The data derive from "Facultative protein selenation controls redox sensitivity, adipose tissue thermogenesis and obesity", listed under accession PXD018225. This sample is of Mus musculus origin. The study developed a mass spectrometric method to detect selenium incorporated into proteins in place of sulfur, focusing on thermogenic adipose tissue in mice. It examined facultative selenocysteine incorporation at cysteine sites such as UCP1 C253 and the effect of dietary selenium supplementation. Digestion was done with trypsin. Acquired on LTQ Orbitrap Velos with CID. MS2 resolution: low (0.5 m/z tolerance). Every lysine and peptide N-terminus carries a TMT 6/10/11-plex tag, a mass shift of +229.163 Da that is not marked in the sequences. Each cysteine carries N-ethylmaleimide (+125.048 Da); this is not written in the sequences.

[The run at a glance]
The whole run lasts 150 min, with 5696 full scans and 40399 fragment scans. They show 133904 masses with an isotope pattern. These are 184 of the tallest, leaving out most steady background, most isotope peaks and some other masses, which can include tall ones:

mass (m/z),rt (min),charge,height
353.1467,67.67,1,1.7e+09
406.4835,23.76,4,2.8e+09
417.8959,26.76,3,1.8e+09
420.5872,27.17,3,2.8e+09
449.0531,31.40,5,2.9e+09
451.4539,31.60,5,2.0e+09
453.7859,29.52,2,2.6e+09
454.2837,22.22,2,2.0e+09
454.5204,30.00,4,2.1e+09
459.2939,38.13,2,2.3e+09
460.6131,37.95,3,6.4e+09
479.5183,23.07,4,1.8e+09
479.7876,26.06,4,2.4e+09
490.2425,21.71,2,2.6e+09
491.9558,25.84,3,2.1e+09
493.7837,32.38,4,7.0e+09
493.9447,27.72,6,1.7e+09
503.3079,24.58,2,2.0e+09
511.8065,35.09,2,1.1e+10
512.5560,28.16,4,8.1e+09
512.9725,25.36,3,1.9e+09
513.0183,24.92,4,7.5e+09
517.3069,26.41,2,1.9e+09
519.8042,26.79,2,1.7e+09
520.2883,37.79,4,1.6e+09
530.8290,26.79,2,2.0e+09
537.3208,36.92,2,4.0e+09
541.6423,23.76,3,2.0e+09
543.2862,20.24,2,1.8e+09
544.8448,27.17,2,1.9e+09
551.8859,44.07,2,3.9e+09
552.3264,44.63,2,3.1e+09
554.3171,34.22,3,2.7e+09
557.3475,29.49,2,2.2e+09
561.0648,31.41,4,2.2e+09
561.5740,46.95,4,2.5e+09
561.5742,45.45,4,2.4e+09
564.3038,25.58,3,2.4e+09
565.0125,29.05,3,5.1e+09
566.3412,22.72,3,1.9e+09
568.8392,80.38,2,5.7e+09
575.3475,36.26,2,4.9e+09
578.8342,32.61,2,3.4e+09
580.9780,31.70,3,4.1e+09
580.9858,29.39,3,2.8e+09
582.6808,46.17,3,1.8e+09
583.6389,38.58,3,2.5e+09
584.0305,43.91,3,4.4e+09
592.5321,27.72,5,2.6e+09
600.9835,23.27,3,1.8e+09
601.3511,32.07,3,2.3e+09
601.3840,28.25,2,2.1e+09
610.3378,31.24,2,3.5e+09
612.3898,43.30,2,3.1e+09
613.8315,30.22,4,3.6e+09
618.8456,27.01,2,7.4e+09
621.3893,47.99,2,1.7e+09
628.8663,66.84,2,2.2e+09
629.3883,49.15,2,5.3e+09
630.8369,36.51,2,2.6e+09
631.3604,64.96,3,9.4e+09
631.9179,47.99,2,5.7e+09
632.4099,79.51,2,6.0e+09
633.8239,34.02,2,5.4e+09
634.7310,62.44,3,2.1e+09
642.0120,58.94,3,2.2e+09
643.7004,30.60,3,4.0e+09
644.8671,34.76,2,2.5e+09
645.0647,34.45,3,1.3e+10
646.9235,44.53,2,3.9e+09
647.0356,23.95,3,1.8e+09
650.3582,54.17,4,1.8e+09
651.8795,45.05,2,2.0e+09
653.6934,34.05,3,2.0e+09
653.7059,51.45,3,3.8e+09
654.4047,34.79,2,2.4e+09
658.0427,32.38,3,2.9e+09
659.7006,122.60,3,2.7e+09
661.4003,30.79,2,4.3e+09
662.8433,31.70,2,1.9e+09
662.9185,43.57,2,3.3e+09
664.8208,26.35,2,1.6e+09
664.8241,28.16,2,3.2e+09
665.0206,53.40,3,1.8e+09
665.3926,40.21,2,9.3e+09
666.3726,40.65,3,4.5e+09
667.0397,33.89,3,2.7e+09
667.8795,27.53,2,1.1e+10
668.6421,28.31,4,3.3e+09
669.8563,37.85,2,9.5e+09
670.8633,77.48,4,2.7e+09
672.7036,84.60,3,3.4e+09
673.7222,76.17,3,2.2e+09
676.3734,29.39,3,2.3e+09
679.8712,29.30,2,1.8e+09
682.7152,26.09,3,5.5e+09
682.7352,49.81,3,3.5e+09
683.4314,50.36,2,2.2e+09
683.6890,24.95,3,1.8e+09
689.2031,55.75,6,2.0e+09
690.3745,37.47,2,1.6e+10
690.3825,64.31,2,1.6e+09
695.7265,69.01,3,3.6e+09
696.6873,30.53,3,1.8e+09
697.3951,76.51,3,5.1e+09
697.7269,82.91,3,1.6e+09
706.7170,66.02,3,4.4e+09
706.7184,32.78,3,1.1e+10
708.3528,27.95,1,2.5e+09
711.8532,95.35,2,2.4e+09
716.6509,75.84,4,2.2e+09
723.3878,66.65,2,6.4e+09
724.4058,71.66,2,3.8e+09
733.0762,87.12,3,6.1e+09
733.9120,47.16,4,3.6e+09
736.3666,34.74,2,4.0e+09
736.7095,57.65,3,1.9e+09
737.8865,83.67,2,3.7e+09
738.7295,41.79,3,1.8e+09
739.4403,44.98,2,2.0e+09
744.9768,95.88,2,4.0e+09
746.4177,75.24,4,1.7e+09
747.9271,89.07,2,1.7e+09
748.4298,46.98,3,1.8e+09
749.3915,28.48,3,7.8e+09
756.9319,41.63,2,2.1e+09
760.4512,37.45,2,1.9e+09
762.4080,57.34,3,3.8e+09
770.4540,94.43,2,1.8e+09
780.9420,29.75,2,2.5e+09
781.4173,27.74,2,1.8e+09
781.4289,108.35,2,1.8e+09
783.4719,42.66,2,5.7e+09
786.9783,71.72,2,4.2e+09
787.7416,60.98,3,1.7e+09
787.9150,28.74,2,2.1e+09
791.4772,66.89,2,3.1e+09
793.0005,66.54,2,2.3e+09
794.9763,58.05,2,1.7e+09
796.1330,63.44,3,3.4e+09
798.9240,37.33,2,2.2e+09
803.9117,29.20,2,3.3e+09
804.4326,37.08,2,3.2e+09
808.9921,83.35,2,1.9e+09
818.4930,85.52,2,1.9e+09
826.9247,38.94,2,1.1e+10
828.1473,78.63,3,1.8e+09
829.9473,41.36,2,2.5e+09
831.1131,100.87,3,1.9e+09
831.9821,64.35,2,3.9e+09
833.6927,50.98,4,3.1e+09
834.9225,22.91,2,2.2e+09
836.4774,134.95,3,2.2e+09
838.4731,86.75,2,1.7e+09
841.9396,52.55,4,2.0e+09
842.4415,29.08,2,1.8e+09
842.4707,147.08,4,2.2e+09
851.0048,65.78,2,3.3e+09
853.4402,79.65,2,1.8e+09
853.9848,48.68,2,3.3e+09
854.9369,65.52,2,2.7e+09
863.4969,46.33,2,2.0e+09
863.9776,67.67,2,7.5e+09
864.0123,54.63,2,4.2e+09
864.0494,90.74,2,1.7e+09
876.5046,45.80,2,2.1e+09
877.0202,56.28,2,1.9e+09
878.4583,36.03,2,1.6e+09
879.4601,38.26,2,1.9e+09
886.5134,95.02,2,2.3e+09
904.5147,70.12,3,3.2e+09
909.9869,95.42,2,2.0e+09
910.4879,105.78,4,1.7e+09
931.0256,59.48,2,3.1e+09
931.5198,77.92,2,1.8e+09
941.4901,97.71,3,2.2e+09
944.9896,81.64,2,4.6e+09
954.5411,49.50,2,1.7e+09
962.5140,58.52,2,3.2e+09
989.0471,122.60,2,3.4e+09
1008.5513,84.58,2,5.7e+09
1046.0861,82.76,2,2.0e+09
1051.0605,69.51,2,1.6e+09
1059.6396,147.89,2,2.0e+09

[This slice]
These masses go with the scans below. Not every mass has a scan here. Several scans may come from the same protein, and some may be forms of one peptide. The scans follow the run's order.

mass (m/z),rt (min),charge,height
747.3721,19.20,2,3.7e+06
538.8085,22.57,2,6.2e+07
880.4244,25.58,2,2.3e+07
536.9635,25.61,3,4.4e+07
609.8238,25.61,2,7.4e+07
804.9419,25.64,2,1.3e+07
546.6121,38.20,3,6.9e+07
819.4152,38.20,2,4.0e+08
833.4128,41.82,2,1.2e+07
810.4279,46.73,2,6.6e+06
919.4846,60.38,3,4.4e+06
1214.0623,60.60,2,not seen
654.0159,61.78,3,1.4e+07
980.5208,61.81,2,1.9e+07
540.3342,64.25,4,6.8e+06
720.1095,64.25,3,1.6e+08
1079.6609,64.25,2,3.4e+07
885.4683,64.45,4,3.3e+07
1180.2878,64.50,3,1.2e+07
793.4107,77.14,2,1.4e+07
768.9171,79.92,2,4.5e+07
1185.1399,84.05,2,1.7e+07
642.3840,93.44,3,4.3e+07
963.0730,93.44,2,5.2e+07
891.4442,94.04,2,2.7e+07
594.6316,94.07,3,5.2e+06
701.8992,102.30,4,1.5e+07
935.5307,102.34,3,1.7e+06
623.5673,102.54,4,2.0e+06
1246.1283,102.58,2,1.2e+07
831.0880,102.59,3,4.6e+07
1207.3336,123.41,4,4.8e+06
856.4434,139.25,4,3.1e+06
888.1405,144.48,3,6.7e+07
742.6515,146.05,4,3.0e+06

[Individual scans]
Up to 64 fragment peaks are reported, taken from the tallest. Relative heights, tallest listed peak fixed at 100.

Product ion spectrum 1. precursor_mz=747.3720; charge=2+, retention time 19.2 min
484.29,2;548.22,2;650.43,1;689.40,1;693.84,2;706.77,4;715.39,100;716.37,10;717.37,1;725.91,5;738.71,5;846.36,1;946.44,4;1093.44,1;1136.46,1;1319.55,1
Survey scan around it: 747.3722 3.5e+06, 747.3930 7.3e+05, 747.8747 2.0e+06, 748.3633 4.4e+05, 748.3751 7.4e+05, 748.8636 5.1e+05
Peptide call: QSMLQEM[+15.9949]PER 90%
Fragment assignments:
946.44	b6+
1093.44	b7+
1319.55	b9+

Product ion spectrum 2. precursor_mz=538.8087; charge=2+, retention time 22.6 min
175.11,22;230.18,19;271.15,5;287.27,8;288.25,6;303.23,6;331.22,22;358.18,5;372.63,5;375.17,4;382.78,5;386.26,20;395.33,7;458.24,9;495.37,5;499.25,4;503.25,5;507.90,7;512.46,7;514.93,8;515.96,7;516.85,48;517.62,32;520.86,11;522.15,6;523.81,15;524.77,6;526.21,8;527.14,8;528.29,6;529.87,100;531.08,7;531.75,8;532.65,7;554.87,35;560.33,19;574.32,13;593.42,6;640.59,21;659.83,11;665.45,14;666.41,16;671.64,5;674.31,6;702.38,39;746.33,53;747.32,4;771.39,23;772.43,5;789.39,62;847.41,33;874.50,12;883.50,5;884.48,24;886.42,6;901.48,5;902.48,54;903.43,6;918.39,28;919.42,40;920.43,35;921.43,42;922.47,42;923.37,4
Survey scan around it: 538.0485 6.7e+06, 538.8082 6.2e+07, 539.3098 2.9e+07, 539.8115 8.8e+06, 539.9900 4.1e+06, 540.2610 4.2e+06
Peptide call: TWGQSLR 99%
Fragment assignments:
175.11	y1+
271.15	y2-NH3+
303.23	a1+
331.22	b1+
358.18	y3-NH3+
375.17	y3+
499.25	b2-H2O+
503.25	y4+
529.87	precursor-H2O++
560.33	y5+
574.32	b3+
702.38	b4+
746.33	y6+
747.32	y6+ isotope
771.39	b5-H2O+
789.39	b5+
874.50	a6+
884.48	b6-H2O+
902.48	b6+
903.43	b6+ isotope

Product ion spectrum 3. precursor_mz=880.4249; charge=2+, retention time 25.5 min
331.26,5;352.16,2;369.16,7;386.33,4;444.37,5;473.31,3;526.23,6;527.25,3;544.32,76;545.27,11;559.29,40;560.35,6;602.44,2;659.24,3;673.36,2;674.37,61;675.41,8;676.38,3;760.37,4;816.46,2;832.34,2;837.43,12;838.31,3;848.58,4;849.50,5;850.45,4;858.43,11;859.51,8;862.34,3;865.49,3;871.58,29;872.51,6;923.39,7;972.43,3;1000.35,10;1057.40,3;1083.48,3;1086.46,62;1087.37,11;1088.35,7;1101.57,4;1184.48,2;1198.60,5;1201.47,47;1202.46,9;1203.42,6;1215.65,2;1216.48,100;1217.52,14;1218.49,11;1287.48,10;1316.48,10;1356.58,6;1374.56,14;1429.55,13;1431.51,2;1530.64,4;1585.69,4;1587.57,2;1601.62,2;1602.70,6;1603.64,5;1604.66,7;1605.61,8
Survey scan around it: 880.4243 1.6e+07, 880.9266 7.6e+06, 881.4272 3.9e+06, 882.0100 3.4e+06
Peptide call: TLDDYYTDASPNR 99%
Fragment assignments:
331.26	b1+
369.16	y3-NH3+
444.37	b2+
473.31	y4+
526.23	y5-H2O+
544.32	y5+
545.27	y5+ isotope
559.29	b3+
560.35	b3+ isotope
659.24	y6+
674.37	b4+
675.41	b4+ isotope
760.37	y7+
837.43	b5+
838.31	b5+ isotope
871.58	precursor-H2O++
923.39	y8+
972.43	a6+
1000.35	b6+
1083.48	b7-H2O+
1086.46	y9+
1087.37	y9+ isotope
1101.57	b7+
1184.48	y10-NH3+
1198.60	b8-H2O+
1201.47	y10+
1202.46	y10+ isotope
1216.48	b8+
1217.52	b8+ isotope
1287.48	b9+
1316.48	y11+
1356.58	b10-H2O+
1374.56	b10+
1429.55	y12+
1585.69	b12+

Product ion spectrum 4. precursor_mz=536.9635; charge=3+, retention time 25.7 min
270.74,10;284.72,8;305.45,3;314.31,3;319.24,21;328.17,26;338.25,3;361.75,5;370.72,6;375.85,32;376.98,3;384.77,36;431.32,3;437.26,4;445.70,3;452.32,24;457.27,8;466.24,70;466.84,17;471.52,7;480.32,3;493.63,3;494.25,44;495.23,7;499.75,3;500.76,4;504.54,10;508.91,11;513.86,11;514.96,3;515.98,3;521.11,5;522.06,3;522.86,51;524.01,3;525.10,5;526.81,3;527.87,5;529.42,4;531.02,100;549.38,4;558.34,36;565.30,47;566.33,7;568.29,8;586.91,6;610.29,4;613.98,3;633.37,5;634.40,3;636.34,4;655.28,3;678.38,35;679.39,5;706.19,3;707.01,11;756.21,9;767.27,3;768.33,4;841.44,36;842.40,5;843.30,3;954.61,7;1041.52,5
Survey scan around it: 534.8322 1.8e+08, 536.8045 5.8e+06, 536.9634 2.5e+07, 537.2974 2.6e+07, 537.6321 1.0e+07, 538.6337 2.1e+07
Peptide call: NSHSLYLAGVYR 99%
Fragment assignments:
284.72	b3++
328.17	b4++
338.25	y2+
384.77	b5++
431.32	b2+
437.26	y3+
457.27	b6-H2O++
466.24	b6++
494.25	y4+
495.23	y4+ isotope
513.86	b7-H2O++
522.86	b7++
531.02	precursor-H2O+++
558.34	b8++
565.30	y5+
566.33	y5+ isotope
568.29	b3+
586.91	b9++
633.37	y11++
636.34	b10++
655.28	b4+
678.38	y6+
679.39	y6+ isotope
768.33	b5+
841.44	y7+
842.40	y7+ isotope
954.61	y8+
1041.52	y9+

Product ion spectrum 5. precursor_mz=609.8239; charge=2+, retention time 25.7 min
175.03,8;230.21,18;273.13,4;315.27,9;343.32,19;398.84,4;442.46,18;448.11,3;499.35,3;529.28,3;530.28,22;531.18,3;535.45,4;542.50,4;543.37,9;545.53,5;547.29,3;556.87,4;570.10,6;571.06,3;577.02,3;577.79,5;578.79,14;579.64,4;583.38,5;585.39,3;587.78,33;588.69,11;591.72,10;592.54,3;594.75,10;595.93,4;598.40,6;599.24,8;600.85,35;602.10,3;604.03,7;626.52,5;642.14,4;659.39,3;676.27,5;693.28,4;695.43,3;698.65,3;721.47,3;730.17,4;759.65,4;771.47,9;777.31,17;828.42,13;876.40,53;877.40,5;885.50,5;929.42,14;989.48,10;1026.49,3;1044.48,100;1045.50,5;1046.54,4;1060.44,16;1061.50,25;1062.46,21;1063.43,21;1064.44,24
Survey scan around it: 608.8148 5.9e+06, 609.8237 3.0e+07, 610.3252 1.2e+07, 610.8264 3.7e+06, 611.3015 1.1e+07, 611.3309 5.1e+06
Peptide call: IVTCGTDR 99%
Fragment assignments:
175.03	y1+
273.13	y2-NH3+
315.27	a1+
343.32	b1+
442.46	b2+
448.11	y4+
543.37	b3+
600.85	precursor-H2O++
676.27	y5+
771.47	b4+
777.31	y6+
828.42	b5+
876.40	y7+
877.40	y7+ isotope
929.42	b6+
1026.49	b7-H2O+
1044.48	b7+
1045.50	b7+ isotope

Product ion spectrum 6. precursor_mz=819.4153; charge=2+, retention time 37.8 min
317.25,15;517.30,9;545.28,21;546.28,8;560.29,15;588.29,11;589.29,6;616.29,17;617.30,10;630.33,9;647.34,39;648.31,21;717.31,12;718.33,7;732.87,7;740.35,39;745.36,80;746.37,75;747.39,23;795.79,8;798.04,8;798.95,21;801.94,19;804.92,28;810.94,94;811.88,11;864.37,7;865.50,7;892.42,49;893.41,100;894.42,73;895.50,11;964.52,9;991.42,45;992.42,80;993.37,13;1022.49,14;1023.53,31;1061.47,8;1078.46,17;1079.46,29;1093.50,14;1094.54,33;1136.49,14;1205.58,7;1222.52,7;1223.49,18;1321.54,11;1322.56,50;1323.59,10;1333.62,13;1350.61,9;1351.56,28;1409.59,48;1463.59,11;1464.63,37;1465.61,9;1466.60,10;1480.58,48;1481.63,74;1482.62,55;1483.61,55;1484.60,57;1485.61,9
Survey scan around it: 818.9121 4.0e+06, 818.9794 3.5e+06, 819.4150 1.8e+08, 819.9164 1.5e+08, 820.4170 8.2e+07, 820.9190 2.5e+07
Peptide call: SCAEFVSGSQLR 99%
Fragment assignments:
317.25	b1+
517.30	a2+
545.28	b2+
546.28	b2+ isotope
560.29	y5+
588.29	a3+
616.29	b3+
630.33	y6-NH3+
647.34	y6+
648.31	y6+ isotope
717.31	a4+
745.36	b4+
746.37	y7+
747.39	y7+ isotope
864.37	a5+
892.42	b5+
893.41	y8+
894.42	y8+ isotope
991.42	b6+
1022.49	y9+
1061.47	b7-NH3+
1078.46	b7+
1093.50	y10+
1205.58	b9-NH3+
1222.52	b9+
1321.54	y11+
1333.62	b10-NH3+
1350.61	b10+
1463.59	b11+

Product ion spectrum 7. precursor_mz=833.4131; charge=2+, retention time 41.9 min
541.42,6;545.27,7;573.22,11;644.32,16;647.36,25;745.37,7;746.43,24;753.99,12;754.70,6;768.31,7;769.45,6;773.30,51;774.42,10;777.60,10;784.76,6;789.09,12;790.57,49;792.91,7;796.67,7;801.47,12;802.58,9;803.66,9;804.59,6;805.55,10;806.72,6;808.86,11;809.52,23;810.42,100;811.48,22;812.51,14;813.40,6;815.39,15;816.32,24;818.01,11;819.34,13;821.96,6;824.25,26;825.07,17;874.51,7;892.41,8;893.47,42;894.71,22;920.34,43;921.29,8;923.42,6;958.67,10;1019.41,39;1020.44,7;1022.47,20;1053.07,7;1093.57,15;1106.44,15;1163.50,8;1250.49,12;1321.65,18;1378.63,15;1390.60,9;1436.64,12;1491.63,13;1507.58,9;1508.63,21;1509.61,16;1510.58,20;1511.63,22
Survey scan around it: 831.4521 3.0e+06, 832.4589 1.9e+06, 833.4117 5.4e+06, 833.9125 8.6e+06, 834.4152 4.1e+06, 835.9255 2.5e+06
Relative to scan 6, the neutral mass is about 28.00 Da heavier. Shared peaks include that scan's y6+, y7+, y8+, y9+, y10+ and y11+. Shifted by that mass: that scan's b2+ to 573.22, b3+ to 644.32, b4+ to 773.30, b5+ to 920.34, b6+ to 1019.41.
Peptide call: S[+27.9949]CAEFVSGSQLR 90%
Fragment assignments:
545.27	a2+
573.22	b2+
644.32	b3+
647.36	y6+
745.37	a4+
746.43	y7+
773.30	b4+
774.42	b4+ isotope
824.25	precursor-H2O++
892.41	a5+
893.47	y8+
920.34	b5+
921.29	b5+ isotope
1019.41	b6+
1020.44	b6+ isotope
1022.47	y9+
1093.57	y10+
1106.44	b7+
1163.50	b8+
1250.49	b9+
1321.65	y11+
1378.63	b10+
1491.63	b11+

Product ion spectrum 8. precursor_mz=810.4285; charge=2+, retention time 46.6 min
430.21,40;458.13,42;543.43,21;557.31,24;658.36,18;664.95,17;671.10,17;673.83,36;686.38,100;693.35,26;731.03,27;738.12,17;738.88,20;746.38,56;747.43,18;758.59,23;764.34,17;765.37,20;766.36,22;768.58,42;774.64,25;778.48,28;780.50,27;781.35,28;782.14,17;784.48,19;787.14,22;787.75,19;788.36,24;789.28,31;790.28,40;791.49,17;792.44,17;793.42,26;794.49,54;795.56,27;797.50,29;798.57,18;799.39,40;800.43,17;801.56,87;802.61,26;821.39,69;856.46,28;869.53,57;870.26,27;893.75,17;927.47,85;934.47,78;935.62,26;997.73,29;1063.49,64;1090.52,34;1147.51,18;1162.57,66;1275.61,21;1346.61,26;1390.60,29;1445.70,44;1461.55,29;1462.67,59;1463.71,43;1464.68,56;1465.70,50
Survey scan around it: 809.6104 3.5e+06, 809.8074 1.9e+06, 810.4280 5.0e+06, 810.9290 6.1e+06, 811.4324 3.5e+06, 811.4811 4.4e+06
Peptide call: CVELGAYGQAVR 99%
Fragment assignments:
430.21	a1+
458.13	b1+
557.31	b2+
658.36	a3+
686.38	b3+
693.35	y6+
764.34	y7+
781.35	b4-H2O+
799.39	b4+
800.43	b4+ isotope
801.56	precursor-H2O++
821.39	y8+
856.46	b5+
927.47	b6+
934.47	y9+
935.62	y9+ isotope
1063.49	y10+
1090.52	b7+
1147.51	b8+
1162.57	y11+
1275.61	b9+
1346.61	b10+
1445.70	b11+

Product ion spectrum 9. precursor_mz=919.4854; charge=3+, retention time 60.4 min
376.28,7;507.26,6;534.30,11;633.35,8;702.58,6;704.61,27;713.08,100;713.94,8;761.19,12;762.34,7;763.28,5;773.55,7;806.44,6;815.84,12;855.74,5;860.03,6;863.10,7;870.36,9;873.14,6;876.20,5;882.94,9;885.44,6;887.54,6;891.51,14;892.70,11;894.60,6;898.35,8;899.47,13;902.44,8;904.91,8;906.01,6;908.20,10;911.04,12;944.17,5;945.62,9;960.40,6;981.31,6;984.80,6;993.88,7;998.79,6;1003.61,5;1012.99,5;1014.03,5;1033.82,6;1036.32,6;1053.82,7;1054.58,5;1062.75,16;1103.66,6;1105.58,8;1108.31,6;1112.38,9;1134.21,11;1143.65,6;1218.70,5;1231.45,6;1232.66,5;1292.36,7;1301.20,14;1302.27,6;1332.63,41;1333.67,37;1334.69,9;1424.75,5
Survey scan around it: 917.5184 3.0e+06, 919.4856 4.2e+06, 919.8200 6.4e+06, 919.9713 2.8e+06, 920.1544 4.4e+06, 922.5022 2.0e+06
Peptide call: TFATYGYALDPSLDNHQVSAK 99%
Fragment assignments:
376.28	y1+
534.30	y3+
633.35	y4+
713.08	y11++
806.44	b13-H2O++
815.84	b13++
870.36	b6+
898.35	y6+
944.17	y15++
1062.75	b17++
1112.38	b18++
1332.63	b10+
1333.67	b10+ isotope
1424.75	y11+

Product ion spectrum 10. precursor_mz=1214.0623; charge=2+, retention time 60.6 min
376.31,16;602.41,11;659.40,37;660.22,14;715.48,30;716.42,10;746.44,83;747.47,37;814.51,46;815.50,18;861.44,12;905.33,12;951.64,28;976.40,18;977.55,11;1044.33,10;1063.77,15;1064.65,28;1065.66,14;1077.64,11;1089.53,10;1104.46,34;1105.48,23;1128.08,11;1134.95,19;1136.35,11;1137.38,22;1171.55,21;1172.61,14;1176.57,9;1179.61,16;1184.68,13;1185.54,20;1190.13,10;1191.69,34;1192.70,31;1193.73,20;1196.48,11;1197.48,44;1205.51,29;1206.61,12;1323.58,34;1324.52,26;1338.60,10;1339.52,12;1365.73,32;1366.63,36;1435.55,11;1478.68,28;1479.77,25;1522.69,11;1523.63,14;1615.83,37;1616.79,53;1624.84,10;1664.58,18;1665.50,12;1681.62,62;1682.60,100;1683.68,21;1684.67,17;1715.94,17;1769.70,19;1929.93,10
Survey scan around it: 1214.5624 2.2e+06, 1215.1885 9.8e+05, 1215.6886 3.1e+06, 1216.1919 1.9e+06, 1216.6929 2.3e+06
Peptide call: SMCQTAQSFCDSPGEK 99%
Fragment assignments:
376.31	y1+
659.40	y4+
660.22	y4+ isotope
746.44	y5+
747.47	y5+ isotope
861.44	y6+
905.33	b5+
976.40	b6+
977.55	b6+ isotope
1089.53	y7+
1104.46	b7+
1105.48	b7+ isotope
1191.69	b8+
1192.70	b8+ isotope
1323.58	y9+
1324.52	y9+ isotope
1338.60	b9+
1522.69	y11+
1664.58	b11-NH3+
1665.50	b11-NH3+ isotope
1681.62	b11+

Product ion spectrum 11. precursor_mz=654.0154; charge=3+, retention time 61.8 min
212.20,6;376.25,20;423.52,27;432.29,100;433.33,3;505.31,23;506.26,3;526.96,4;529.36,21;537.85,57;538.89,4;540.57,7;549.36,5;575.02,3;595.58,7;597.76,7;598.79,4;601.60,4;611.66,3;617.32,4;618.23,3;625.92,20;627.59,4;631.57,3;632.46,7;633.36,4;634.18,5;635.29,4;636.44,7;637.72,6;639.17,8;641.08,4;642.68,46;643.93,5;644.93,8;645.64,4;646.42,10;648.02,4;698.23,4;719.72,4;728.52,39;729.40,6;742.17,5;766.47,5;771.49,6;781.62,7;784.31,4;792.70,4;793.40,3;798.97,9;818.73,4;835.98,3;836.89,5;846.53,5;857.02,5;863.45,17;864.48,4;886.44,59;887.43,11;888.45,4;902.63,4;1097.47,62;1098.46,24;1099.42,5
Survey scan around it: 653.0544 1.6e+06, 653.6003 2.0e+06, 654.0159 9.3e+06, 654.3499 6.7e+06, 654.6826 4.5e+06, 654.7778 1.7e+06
Peptide call: VTCIDPNPNFEK 99%
Fragment assignments:
376.25	y1+
432.29	y5++
505.31	y2+
506.26	y2+ isotope
537.85	y7++
549.36	b7++
597.76	b8++
728.52	b10++
766.47	y4+
771.49	b4+
863.45	y5+
864.48	y5+ isotope
886.44	b5+
887.43	b5+ isotope
1097.47	b7+
1098.46	b7+ isotope

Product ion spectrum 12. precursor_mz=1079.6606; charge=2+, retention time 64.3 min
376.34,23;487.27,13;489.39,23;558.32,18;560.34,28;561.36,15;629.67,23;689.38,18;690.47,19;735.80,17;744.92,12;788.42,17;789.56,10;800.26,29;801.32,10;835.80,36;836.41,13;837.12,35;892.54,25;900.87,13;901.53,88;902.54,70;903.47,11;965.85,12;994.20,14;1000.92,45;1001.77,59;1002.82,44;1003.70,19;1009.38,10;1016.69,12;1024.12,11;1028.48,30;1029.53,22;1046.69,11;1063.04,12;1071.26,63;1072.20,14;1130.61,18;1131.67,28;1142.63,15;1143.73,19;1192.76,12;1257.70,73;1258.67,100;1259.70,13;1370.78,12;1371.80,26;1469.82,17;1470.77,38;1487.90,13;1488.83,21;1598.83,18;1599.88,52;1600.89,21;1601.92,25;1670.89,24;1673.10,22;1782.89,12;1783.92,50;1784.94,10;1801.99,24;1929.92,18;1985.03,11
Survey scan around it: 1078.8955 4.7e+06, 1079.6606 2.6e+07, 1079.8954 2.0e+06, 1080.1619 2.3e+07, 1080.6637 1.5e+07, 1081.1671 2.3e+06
Peptide call: QEALKNDLVEALK 99%
Fragment assignments:
376.34	y1+
487.27	b2+
489.39	y2+
558.32	b3+
560.34	y3+
689.38	y4+
744.92	y9++
788.42	y5+
789.56	y5+ isotope
836.41	y11++
901.53	y6+
1016.69	y7+
1028.48	b5+
1029.53	b5+ isotope
1130.61	y8+
1142.63	b6+
1257.70	b7+
1370.78	b8+
1469.82	b9+
1487.90	y9+
1598.83	b10+

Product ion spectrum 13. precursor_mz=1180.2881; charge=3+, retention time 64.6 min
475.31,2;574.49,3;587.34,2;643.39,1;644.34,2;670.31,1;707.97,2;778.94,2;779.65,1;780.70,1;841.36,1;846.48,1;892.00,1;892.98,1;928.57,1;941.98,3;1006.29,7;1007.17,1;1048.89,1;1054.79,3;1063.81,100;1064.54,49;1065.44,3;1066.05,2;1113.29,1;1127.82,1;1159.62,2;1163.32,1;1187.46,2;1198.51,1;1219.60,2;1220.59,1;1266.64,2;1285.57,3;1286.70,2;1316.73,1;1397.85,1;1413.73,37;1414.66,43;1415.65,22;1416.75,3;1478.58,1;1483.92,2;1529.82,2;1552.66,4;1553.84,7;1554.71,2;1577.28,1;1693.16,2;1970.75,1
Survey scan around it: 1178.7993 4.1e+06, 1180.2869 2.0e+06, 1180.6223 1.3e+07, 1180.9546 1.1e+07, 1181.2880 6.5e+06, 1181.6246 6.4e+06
Peptide call: SASVPQEKPSSPEVEDPPPYLSGDELLGR 90%
Fragment assignments:
475.31	b3+
574.49	b4+
941.98	b14++
1006.29	b15++
1054.79	b16-H2O++
1063.81	b16++
1285.57	b8+
1286.70	b8+ isotope
1413.73	y13+

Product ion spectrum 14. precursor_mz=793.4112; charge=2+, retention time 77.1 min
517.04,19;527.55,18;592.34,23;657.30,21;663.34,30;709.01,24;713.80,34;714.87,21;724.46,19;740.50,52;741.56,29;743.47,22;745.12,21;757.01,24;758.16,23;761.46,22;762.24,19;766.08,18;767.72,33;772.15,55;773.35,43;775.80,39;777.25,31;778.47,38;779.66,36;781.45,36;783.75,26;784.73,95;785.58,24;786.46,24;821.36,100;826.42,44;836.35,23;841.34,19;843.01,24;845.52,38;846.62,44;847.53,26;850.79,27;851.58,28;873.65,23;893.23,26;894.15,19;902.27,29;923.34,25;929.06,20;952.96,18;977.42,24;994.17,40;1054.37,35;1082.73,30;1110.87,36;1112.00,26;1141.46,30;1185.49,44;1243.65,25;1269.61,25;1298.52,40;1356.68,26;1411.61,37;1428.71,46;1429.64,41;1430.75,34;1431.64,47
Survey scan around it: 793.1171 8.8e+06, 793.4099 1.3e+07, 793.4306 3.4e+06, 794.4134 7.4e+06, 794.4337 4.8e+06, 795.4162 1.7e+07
Peptide call: SQFAYCMLIR 99%
Fragment assignments:
592.34	b3+
663.34	b4+
826.42	b5+
923.34	y6+
977.42	y7-NH3+
1054.37	b6+
1141.46	y8+
1185.49	b7+
1269.61	y9+
1298.52	b8+
1411.61	b9+

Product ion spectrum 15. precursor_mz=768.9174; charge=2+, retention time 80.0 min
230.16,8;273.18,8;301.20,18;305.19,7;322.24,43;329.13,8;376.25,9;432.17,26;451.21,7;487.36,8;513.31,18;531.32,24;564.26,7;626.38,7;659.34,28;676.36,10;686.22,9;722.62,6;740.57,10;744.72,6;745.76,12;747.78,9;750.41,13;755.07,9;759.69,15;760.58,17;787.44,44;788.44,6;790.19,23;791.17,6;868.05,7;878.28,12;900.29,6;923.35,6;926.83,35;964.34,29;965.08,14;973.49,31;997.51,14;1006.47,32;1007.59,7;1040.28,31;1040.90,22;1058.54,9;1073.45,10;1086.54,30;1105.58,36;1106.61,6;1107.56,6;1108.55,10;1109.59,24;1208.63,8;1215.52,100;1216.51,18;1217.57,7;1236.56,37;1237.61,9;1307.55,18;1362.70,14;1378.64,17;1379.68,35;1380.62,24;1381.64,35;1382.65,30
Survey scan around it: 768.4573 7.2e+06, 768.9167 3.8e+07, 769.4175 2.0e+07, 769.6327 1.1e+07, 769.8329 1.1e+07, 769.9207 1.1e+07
Peptide call: AMVQQWLEFR 99%
Fragment assignments:
273.18	a1+
301.20	b1+
305.19	y2-NH3+
322.24	y2+
432.17	b2+
451.21	y3+
513.31	b3-H2O+
531.32	b3+
564.26	y4+
659.34	b4+
750.41	y5+
759.69	precursor-H2O++
787.44	b5+
788.44	b5+ isotope
878.28	y6+
973.49	b6+
1006.47	y7+
1007.59	y7+ isotope
1058.54	a7+
1086.54	b7+
1105.58	y8+
1106.61	y8+ isotope
1215.52	b8+
1216.51	b8+ isotope
1236.56	y9+
1237.61	y9+ isotope
1362.70	b9+

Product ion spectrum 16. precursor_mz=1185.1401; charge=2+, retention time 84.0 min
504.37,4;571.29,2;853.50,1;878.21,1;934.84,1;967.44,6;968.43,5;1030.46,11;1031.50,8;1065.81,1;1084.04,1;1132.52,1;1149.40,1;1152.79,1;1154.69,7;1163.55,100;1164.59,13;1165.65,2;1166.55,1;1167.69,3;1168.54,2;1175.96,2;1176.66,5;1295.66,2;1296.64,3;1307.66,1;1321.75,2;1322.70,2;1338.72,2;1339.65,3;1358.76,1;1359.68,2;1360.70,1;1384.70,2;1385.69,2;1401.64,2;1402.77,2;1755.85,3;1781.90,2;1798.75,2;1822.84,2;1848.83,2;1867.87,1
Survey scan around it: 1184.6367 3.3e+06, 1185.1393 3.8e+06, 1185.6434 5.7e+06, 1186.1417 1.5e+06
Peptide call: unassigned

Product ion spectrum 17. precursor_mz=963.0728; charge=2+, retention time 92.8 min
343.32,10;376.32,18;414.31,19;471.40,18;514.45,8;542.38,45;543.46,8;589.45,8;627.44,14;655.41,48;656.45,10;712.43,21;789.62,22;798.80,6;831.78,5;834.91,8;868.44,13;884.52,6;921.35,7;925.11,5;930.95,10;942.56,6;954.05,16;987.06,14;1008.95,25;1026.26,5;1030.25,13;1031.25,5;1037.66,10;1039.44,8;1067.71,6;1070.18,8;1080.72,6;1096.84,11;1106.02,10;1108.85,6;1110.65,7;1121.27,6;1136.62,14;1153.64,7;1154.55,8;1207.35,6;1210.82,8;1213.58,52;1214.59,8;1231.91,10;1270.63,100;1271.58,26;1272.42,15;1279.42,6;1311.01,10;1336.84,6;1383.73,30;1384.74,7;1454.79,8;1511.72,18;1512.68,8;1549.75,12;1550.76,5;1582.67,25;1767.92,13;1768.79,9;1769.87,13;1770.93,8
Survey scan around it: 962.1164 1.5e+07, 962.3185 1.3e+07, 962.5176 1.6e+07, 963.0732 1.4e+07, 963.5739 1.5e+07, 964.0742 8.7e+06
Peptide call: IAGAIGPCVSLNVK 99%
Fragment assignments:
343.32	b1+
376.32	y1+
414.31	b2+
471.40	b3+
514.45	a4+
542.38	b4+
543.46	b4+ isotope
589.45	y3+
627.44	a5+
655.41	b5+
656.45	b5+ isotope
712.43	b6+
789.62	y5+
954.05	precursor-H2O++
1037.66	b8+
1136.62	b9+
1213.58	y8+
1214.59	y8+ isotope
1270.63	y9+
1271.58	y9+ isotope
1336.84	b11+
1383.73	y10+
1384.74	y10+ isotope
1454.79	y11+
1511.72	y12+
1512.68	y12+ isotope
1549.75	b13+
1550.76	b13+ isotope
1582.67	y13+

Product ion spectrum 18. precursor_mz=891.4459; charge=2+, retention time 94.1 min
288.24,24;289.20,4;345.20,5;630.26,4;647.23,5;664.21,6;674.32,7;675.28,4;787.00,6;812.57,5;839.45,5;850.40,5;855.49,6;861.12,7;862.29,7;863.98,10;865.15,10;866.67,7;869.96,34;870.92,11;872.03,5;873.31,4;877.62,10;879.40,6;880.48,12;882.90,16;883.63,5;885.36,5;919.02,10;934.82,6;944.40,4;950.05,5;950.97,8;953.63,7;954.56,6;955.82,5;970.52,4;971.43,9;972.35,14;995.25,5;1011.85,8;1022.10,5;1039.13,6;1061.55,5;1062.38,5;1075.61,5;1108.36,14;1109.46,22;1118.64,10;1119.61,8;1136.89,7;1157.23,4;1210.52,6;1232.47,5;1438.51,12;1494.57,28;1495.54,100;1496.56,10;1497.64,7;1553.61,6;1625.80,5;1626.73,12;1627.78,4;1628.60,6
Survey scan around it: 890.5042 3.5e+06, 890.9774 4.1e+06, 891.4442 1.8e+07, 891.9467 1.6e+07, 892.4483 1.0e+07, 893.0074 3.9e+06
Peptide call: DCTPTVFNFDIR 99%
Fragment assignments:
288.24	y2+
345.20	b1+
664.21	y5+
674.32	b3+
953.63	b6-H2O+
971.43	b6+
1108.36	y9+
1118.64	b7+
1119.61	b7+ isotope
1232.47	b8+
1494.57	b10+

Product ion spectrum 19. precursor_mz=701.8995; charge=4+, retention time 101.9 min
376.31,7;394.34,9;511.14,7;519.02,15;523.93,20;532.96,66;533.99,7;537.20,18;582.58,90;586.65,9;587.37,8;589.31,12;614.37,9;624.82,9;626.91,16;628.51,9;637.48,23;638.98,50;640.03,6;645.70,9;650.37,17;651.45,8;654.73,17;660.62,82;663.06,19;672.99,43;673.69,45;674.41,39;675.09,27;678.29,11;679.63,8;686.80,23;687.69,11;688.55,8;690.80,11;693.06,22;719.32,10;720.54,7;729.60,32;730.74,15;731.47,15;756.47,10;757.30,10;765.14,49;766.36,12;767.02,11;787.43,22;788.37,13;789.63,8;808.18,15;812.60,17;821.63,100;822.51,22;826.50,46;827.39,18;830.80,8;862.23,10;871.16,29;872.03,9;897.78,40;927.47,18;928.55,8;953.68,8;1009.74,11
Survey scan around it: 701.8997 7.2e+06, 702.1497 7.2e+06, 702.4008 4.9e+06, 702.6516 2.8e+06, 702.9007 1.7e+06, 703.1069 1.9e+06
Peptide call: LALSPDTHVLALATGTNIHLFNTR 99%
Fragment assignments:
394.34	y6++
532.96	b8++
537.20	y4+
582.58	b9++
614.37	b4+
637.48	y11++
638.98	b10++
650.37	y5+
651.45	y5+ isotope
660.62	y18+++
672.99	y12++
674.41	b11++
729.60	y13++
765.14	y14++
787.43	y6+
788.37	y6+ isotope
821.63	y15++ or y23+++
826.50	b6+
827.39	b6+ isotope
871.16	y16++
927.47	b7+
928.55	b7+ isotope
1009.74	b18++

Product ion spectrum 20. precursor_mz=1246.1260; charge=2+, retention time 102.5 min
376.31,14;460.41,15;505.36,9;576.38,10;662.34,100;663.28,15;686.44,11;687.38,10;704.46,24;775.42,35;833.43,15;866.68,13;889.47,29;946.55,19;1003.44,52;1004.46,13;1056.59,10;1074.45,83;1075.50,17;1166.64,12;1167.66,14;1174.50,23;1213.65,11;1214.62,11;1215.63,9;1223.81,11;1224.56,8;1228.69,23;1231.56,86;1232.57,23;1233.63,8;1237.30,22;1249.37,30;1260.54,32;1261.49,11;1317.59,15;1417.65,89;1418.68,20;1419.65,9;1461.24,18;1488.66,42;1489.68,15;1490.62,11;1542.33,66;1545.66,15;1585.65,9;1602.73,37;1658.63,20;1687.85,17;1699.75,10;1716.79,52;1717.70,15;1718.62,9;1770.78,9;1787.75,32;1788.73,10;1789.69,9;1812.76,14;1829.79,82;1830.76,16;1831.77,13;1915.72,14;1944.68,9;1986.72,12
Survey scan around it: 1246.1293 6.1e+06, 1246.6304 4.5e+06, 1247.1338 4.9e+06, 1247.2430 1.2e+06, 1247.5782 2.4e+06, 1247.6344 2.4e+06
Peptide call: MVSDINNAWGCLEQAEK 99%
Fragment assignments:
376.31	y1+
505.36	y2+
576.38	y3+
662.34	b4+
663.28	b4+ isotope
686.44	y4-H2O+
704.46	y4+
775.42	b5+
833.43	y5+
889.47	b6+
946.55	y6+
1003.44	b7+
1004.46	b7+ isotope
1074.45	b8+
1075.50	b8+ isotope
1174.50	y7+
1213.65	y8-H2O+
1214.62	y8-H2O+ isotope
1231.56	y8+
1232.57	y8+ isotope
1237.30	precursor-H2O++
1260.54	b9+
1261.49	b9+ isotope
1317.59	b10+
1417.65	y9+
1418.68	y9+ isotope
1488.66	y10+
1489.68	y10+ isotope
1545.66	b11+
1585.65	y11-NH3+
1602.73	y11+
1658.63	b12+
1699.75	y12-NH3+
1716.79	y12+
1717.70	y12+ isotope
1770.78	b13-NH3+
1787.75	b13+
1788.73	b13+ isotope
1812.76	y13-NH3+
1829.79	y13+
1830.76	y13+ isotope
1915.72	b14+
1986.72	b15+

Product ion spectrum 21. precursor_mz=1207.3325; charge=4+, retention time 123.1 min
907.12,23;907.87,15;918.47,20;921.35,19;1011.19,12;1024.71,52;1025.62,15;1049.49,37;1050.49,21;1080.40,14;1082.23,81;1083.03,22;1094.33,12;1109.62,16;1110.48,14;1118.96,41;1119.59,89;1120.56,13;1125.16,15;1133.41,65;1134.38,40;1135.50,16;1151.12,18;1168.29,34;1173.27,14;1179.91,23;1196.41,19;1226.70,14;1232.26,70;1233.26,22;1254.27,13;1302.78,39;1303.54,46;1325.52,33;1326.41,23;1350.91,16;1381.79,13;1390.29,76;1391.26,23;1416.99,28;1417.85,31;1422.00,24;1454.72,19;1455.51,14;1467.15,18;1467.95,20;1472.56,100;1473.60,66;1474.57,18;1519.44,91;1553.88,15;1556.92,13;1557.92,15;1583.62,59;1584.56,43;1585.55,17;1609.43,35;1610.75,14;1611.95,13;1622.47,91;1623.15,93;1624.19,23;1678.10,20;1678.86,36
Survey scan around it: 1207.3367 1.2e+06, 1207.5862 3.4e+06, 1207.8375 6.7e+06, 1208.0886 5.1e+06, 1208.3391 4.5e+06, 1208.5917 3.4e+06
Peptide call: NMIENSMFEEEPDVVDLAKEPCLHPLEPDEVEYEPR 99%
Fragment assignments:
918.47	b6+
921.35	y7+
1049.49	b7+ or y24+++
1133.41	y9+
1134.38	y9+ isotope
1196.41	b8+
1302.78	b29+++ or y19++
1325.52	b9+
1326.41	b9+ isotope
1390.29	b20++
1416.99	y21++
1467.15	y22++
1472.56	y12+
1473.60	y12+ isotope
1583.62	b11+
1584.56	b11+ isotope
1609.43	b23++
1622.47	y25++

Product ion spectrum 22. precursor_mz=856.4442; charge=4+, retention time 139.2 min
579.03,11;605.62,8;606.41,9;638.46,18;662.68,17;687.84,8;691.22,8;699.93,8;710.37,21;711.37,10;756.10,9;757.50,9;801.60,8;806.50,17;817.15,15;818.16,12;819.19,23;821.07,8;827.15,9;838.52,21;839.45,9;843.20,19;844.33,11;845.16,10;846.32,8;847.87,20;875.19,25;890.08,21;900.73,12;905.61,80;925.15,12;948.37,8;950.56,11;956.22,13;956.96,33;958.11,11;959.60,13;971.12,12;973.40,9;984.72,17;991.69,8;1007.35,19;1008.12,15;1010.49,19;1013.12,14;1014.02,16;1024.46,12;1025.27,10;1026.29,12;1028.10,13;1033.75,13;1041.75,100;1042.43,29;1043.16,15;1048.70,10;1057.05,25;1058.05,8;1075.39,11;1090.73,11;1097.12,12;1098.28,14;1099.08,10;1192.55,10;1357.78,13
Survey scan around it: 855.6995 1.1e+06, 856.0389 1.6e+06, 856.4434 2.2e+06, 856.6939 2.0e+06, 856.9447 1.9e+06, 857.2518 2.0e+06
Peptide call: ICGLDPSSTLGIYFEVVNQHNAPVPQGGR 90%
Fragment assignments:
710.37	y7+
711.37	y7+ isotope
801.60	y15++
875.19	y16++
956.96	y17++
1013.12	y18++
1041.75	y19++
1075.39	b17++
1098.28	y20++

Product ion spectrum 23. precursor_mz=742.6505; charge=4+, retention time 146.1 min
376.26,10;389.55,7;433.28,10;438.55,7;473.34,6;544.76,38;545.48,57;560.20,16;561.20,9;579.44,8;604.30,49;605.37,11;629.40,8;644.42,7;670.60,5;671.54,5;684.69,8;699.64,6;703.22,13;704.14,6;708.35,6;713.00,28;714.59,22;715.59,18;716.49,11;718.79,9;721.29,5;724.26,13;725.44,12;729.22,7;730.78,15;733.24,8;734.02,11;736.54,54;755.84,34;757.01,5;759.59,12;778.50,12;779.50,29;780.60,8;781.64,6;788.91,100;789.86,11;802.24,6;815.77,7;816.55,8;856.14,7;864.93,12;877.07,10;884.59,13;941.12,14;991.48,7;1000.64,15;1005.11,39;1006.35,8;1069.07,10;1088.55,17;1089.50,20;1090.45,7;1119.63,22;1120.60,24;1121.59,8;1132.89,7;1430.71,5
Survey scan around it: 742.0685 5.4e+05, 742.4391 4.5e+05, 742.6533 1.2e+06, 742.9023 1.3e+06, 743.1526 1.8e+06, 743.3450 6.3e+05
Peptide call: TEAALSYYEFLIHIQQQVCK 99%
Fragment assignments:
376.26	y1+
544.76	y6++
604.30	y2+
605.37	y2+ isotope
629.40	b9++
703.22	y3+ or b10++
759.59	b11++
802.24	b6+
815.77	b12++
856.14	y11++
884.59	b13++
941.12	b14++
1005.11	b15++
1069.07	b16++

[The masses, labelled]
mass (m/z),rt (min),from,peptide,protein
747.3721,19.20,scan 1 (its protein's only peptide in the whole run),QSMLQEM[+15.9949]PER,Uqcc3 (rests on one peptide)
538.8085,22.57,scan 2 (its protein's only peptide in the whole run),TWGQSLR,Mettl17 (rests on one peptide)
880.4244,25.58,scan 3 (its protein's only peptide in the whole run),TLDDYYTDASPNR,Abhd3 (rests on one peptide)
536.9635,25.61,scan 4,NSHSLYLAGVYR,Copg2
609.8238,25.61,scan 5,IVTCGTDR,Arpc1b
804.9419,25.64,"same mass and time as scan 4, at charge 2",NSHSLYLAGVYR,Copg2
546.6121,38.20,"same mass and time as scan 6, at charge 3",SCAEFVSGSQLR,Atp5pd
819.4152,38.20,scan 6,SCAEFVSGSQLR,Atp5pd
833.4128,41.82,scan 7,S[+27.9949]CAEFVSGSQLR,Atp5pd
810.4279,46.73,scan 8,CVELGAYGQAVR,Vps51
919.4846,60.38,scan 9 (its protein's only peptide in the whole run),TFATYGYALDPSLDNHQVSAK,Cdc40 (rests on one peptide)
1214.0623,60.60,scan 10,SMCQTAQSFCDSPGEK,Vps51
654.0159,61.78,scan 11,VTCIDPNPNFEK,Methig1
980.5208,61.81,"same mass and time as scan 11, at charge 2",VTCIDPNPNFEK,Methig1
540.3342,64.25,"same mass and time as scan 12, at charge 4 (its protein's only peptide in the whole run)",QEALKNDLVEALK,Capzb (or a close relative) (rests on one peptide)
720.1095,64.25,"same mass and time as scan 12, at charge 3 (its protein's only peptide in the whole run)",QEALKNDLVEALK,Capzb (or a close relative) (rests on one peptide)
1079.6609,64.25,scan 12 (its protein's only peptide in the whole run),QEALKNDLVEALK,Capzb (or a close relative) (rests on one peptide)
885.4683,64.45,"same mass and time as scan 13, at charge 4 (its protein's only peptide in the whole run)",SASVPQEKPSSPEVEDPPPYLSGDELLGR,Cdk5rap1 (rests on one peptide)
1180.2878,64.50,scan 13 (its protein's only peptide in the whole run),SASVPQEKPSSPEVEDPPPYLSGDELLGR,Cdk5rap1 (rests on one peptide)
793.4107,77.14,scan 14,SQFAYCMLIR,Copg2
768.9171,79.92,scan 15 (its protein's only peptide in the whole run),AMVQQWLEFR,Eef1e1 (rests on one peptide)
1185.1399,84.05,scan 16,not assigned,-
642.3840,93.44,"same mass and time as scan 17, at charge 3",IAGAIGPCVSLNVK,Sec23b
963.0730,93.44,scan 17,IAGAIGPCVSLNVK,Sec23b
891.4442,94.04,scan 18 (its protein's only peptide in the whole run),DCTPTVFNFDIR,Frs2 (rests on one peptide)
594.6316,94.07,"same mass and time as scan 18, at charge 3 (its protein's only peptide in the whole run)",DCTPTVFNFDIR,Frs2 (rests on one peptide)
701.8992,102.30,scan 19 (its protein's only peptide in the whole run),LALSPDTHVLALATGTNIHLFNTR,Tbl2 (rests on one peptide)
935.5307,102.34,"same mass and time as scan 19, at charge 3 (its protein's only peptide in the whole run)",LALSPDTHVLALATGTNIHLFNTR,Tbl2 (rests on one peptide)
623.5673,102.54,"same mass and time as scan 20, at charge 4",MVSDINNAWGCLEQAEK,Actn1
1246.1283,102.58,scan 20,MVSDINNAWGCLEQAEK,Actn1
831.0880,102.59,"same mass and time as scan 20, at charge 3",MVSDINNAWGCLEQAEK,Actn1
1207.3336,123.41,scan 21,NMIENSMFEEEPDVVDLAKEPCLHPLEPDEVEYEPR,Lnpep
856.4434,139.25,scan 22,ICGLDPSSTLGIYFEVVNQHNAPVPQGGR,Sec23b
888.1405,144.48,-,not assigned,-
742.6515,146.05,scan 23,TEAALSYYEFLIHIQQQVCK,Sec24b

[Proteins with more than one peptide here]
- Scans 4 and 14: 2 peptides of Coatomer subunit gamma-2 (Copg2, Q9QXK3). These scans cover residues 225-234 and 821-832 of its 871 residues.
- Scans 8 and 10: 2 peptides of Vacuolar protein sorting-associated protein 51 homolog (Vps51, Q3UVL4). These scans cover residues 190-201 and 500-515 of its 782 residues.
- Scans 17 and 22: 2 peptides of Protein transport protein Sec23B (Sec23b, Q9D662). These scans cover residues 418-431 and 450-478 of its 767 residues.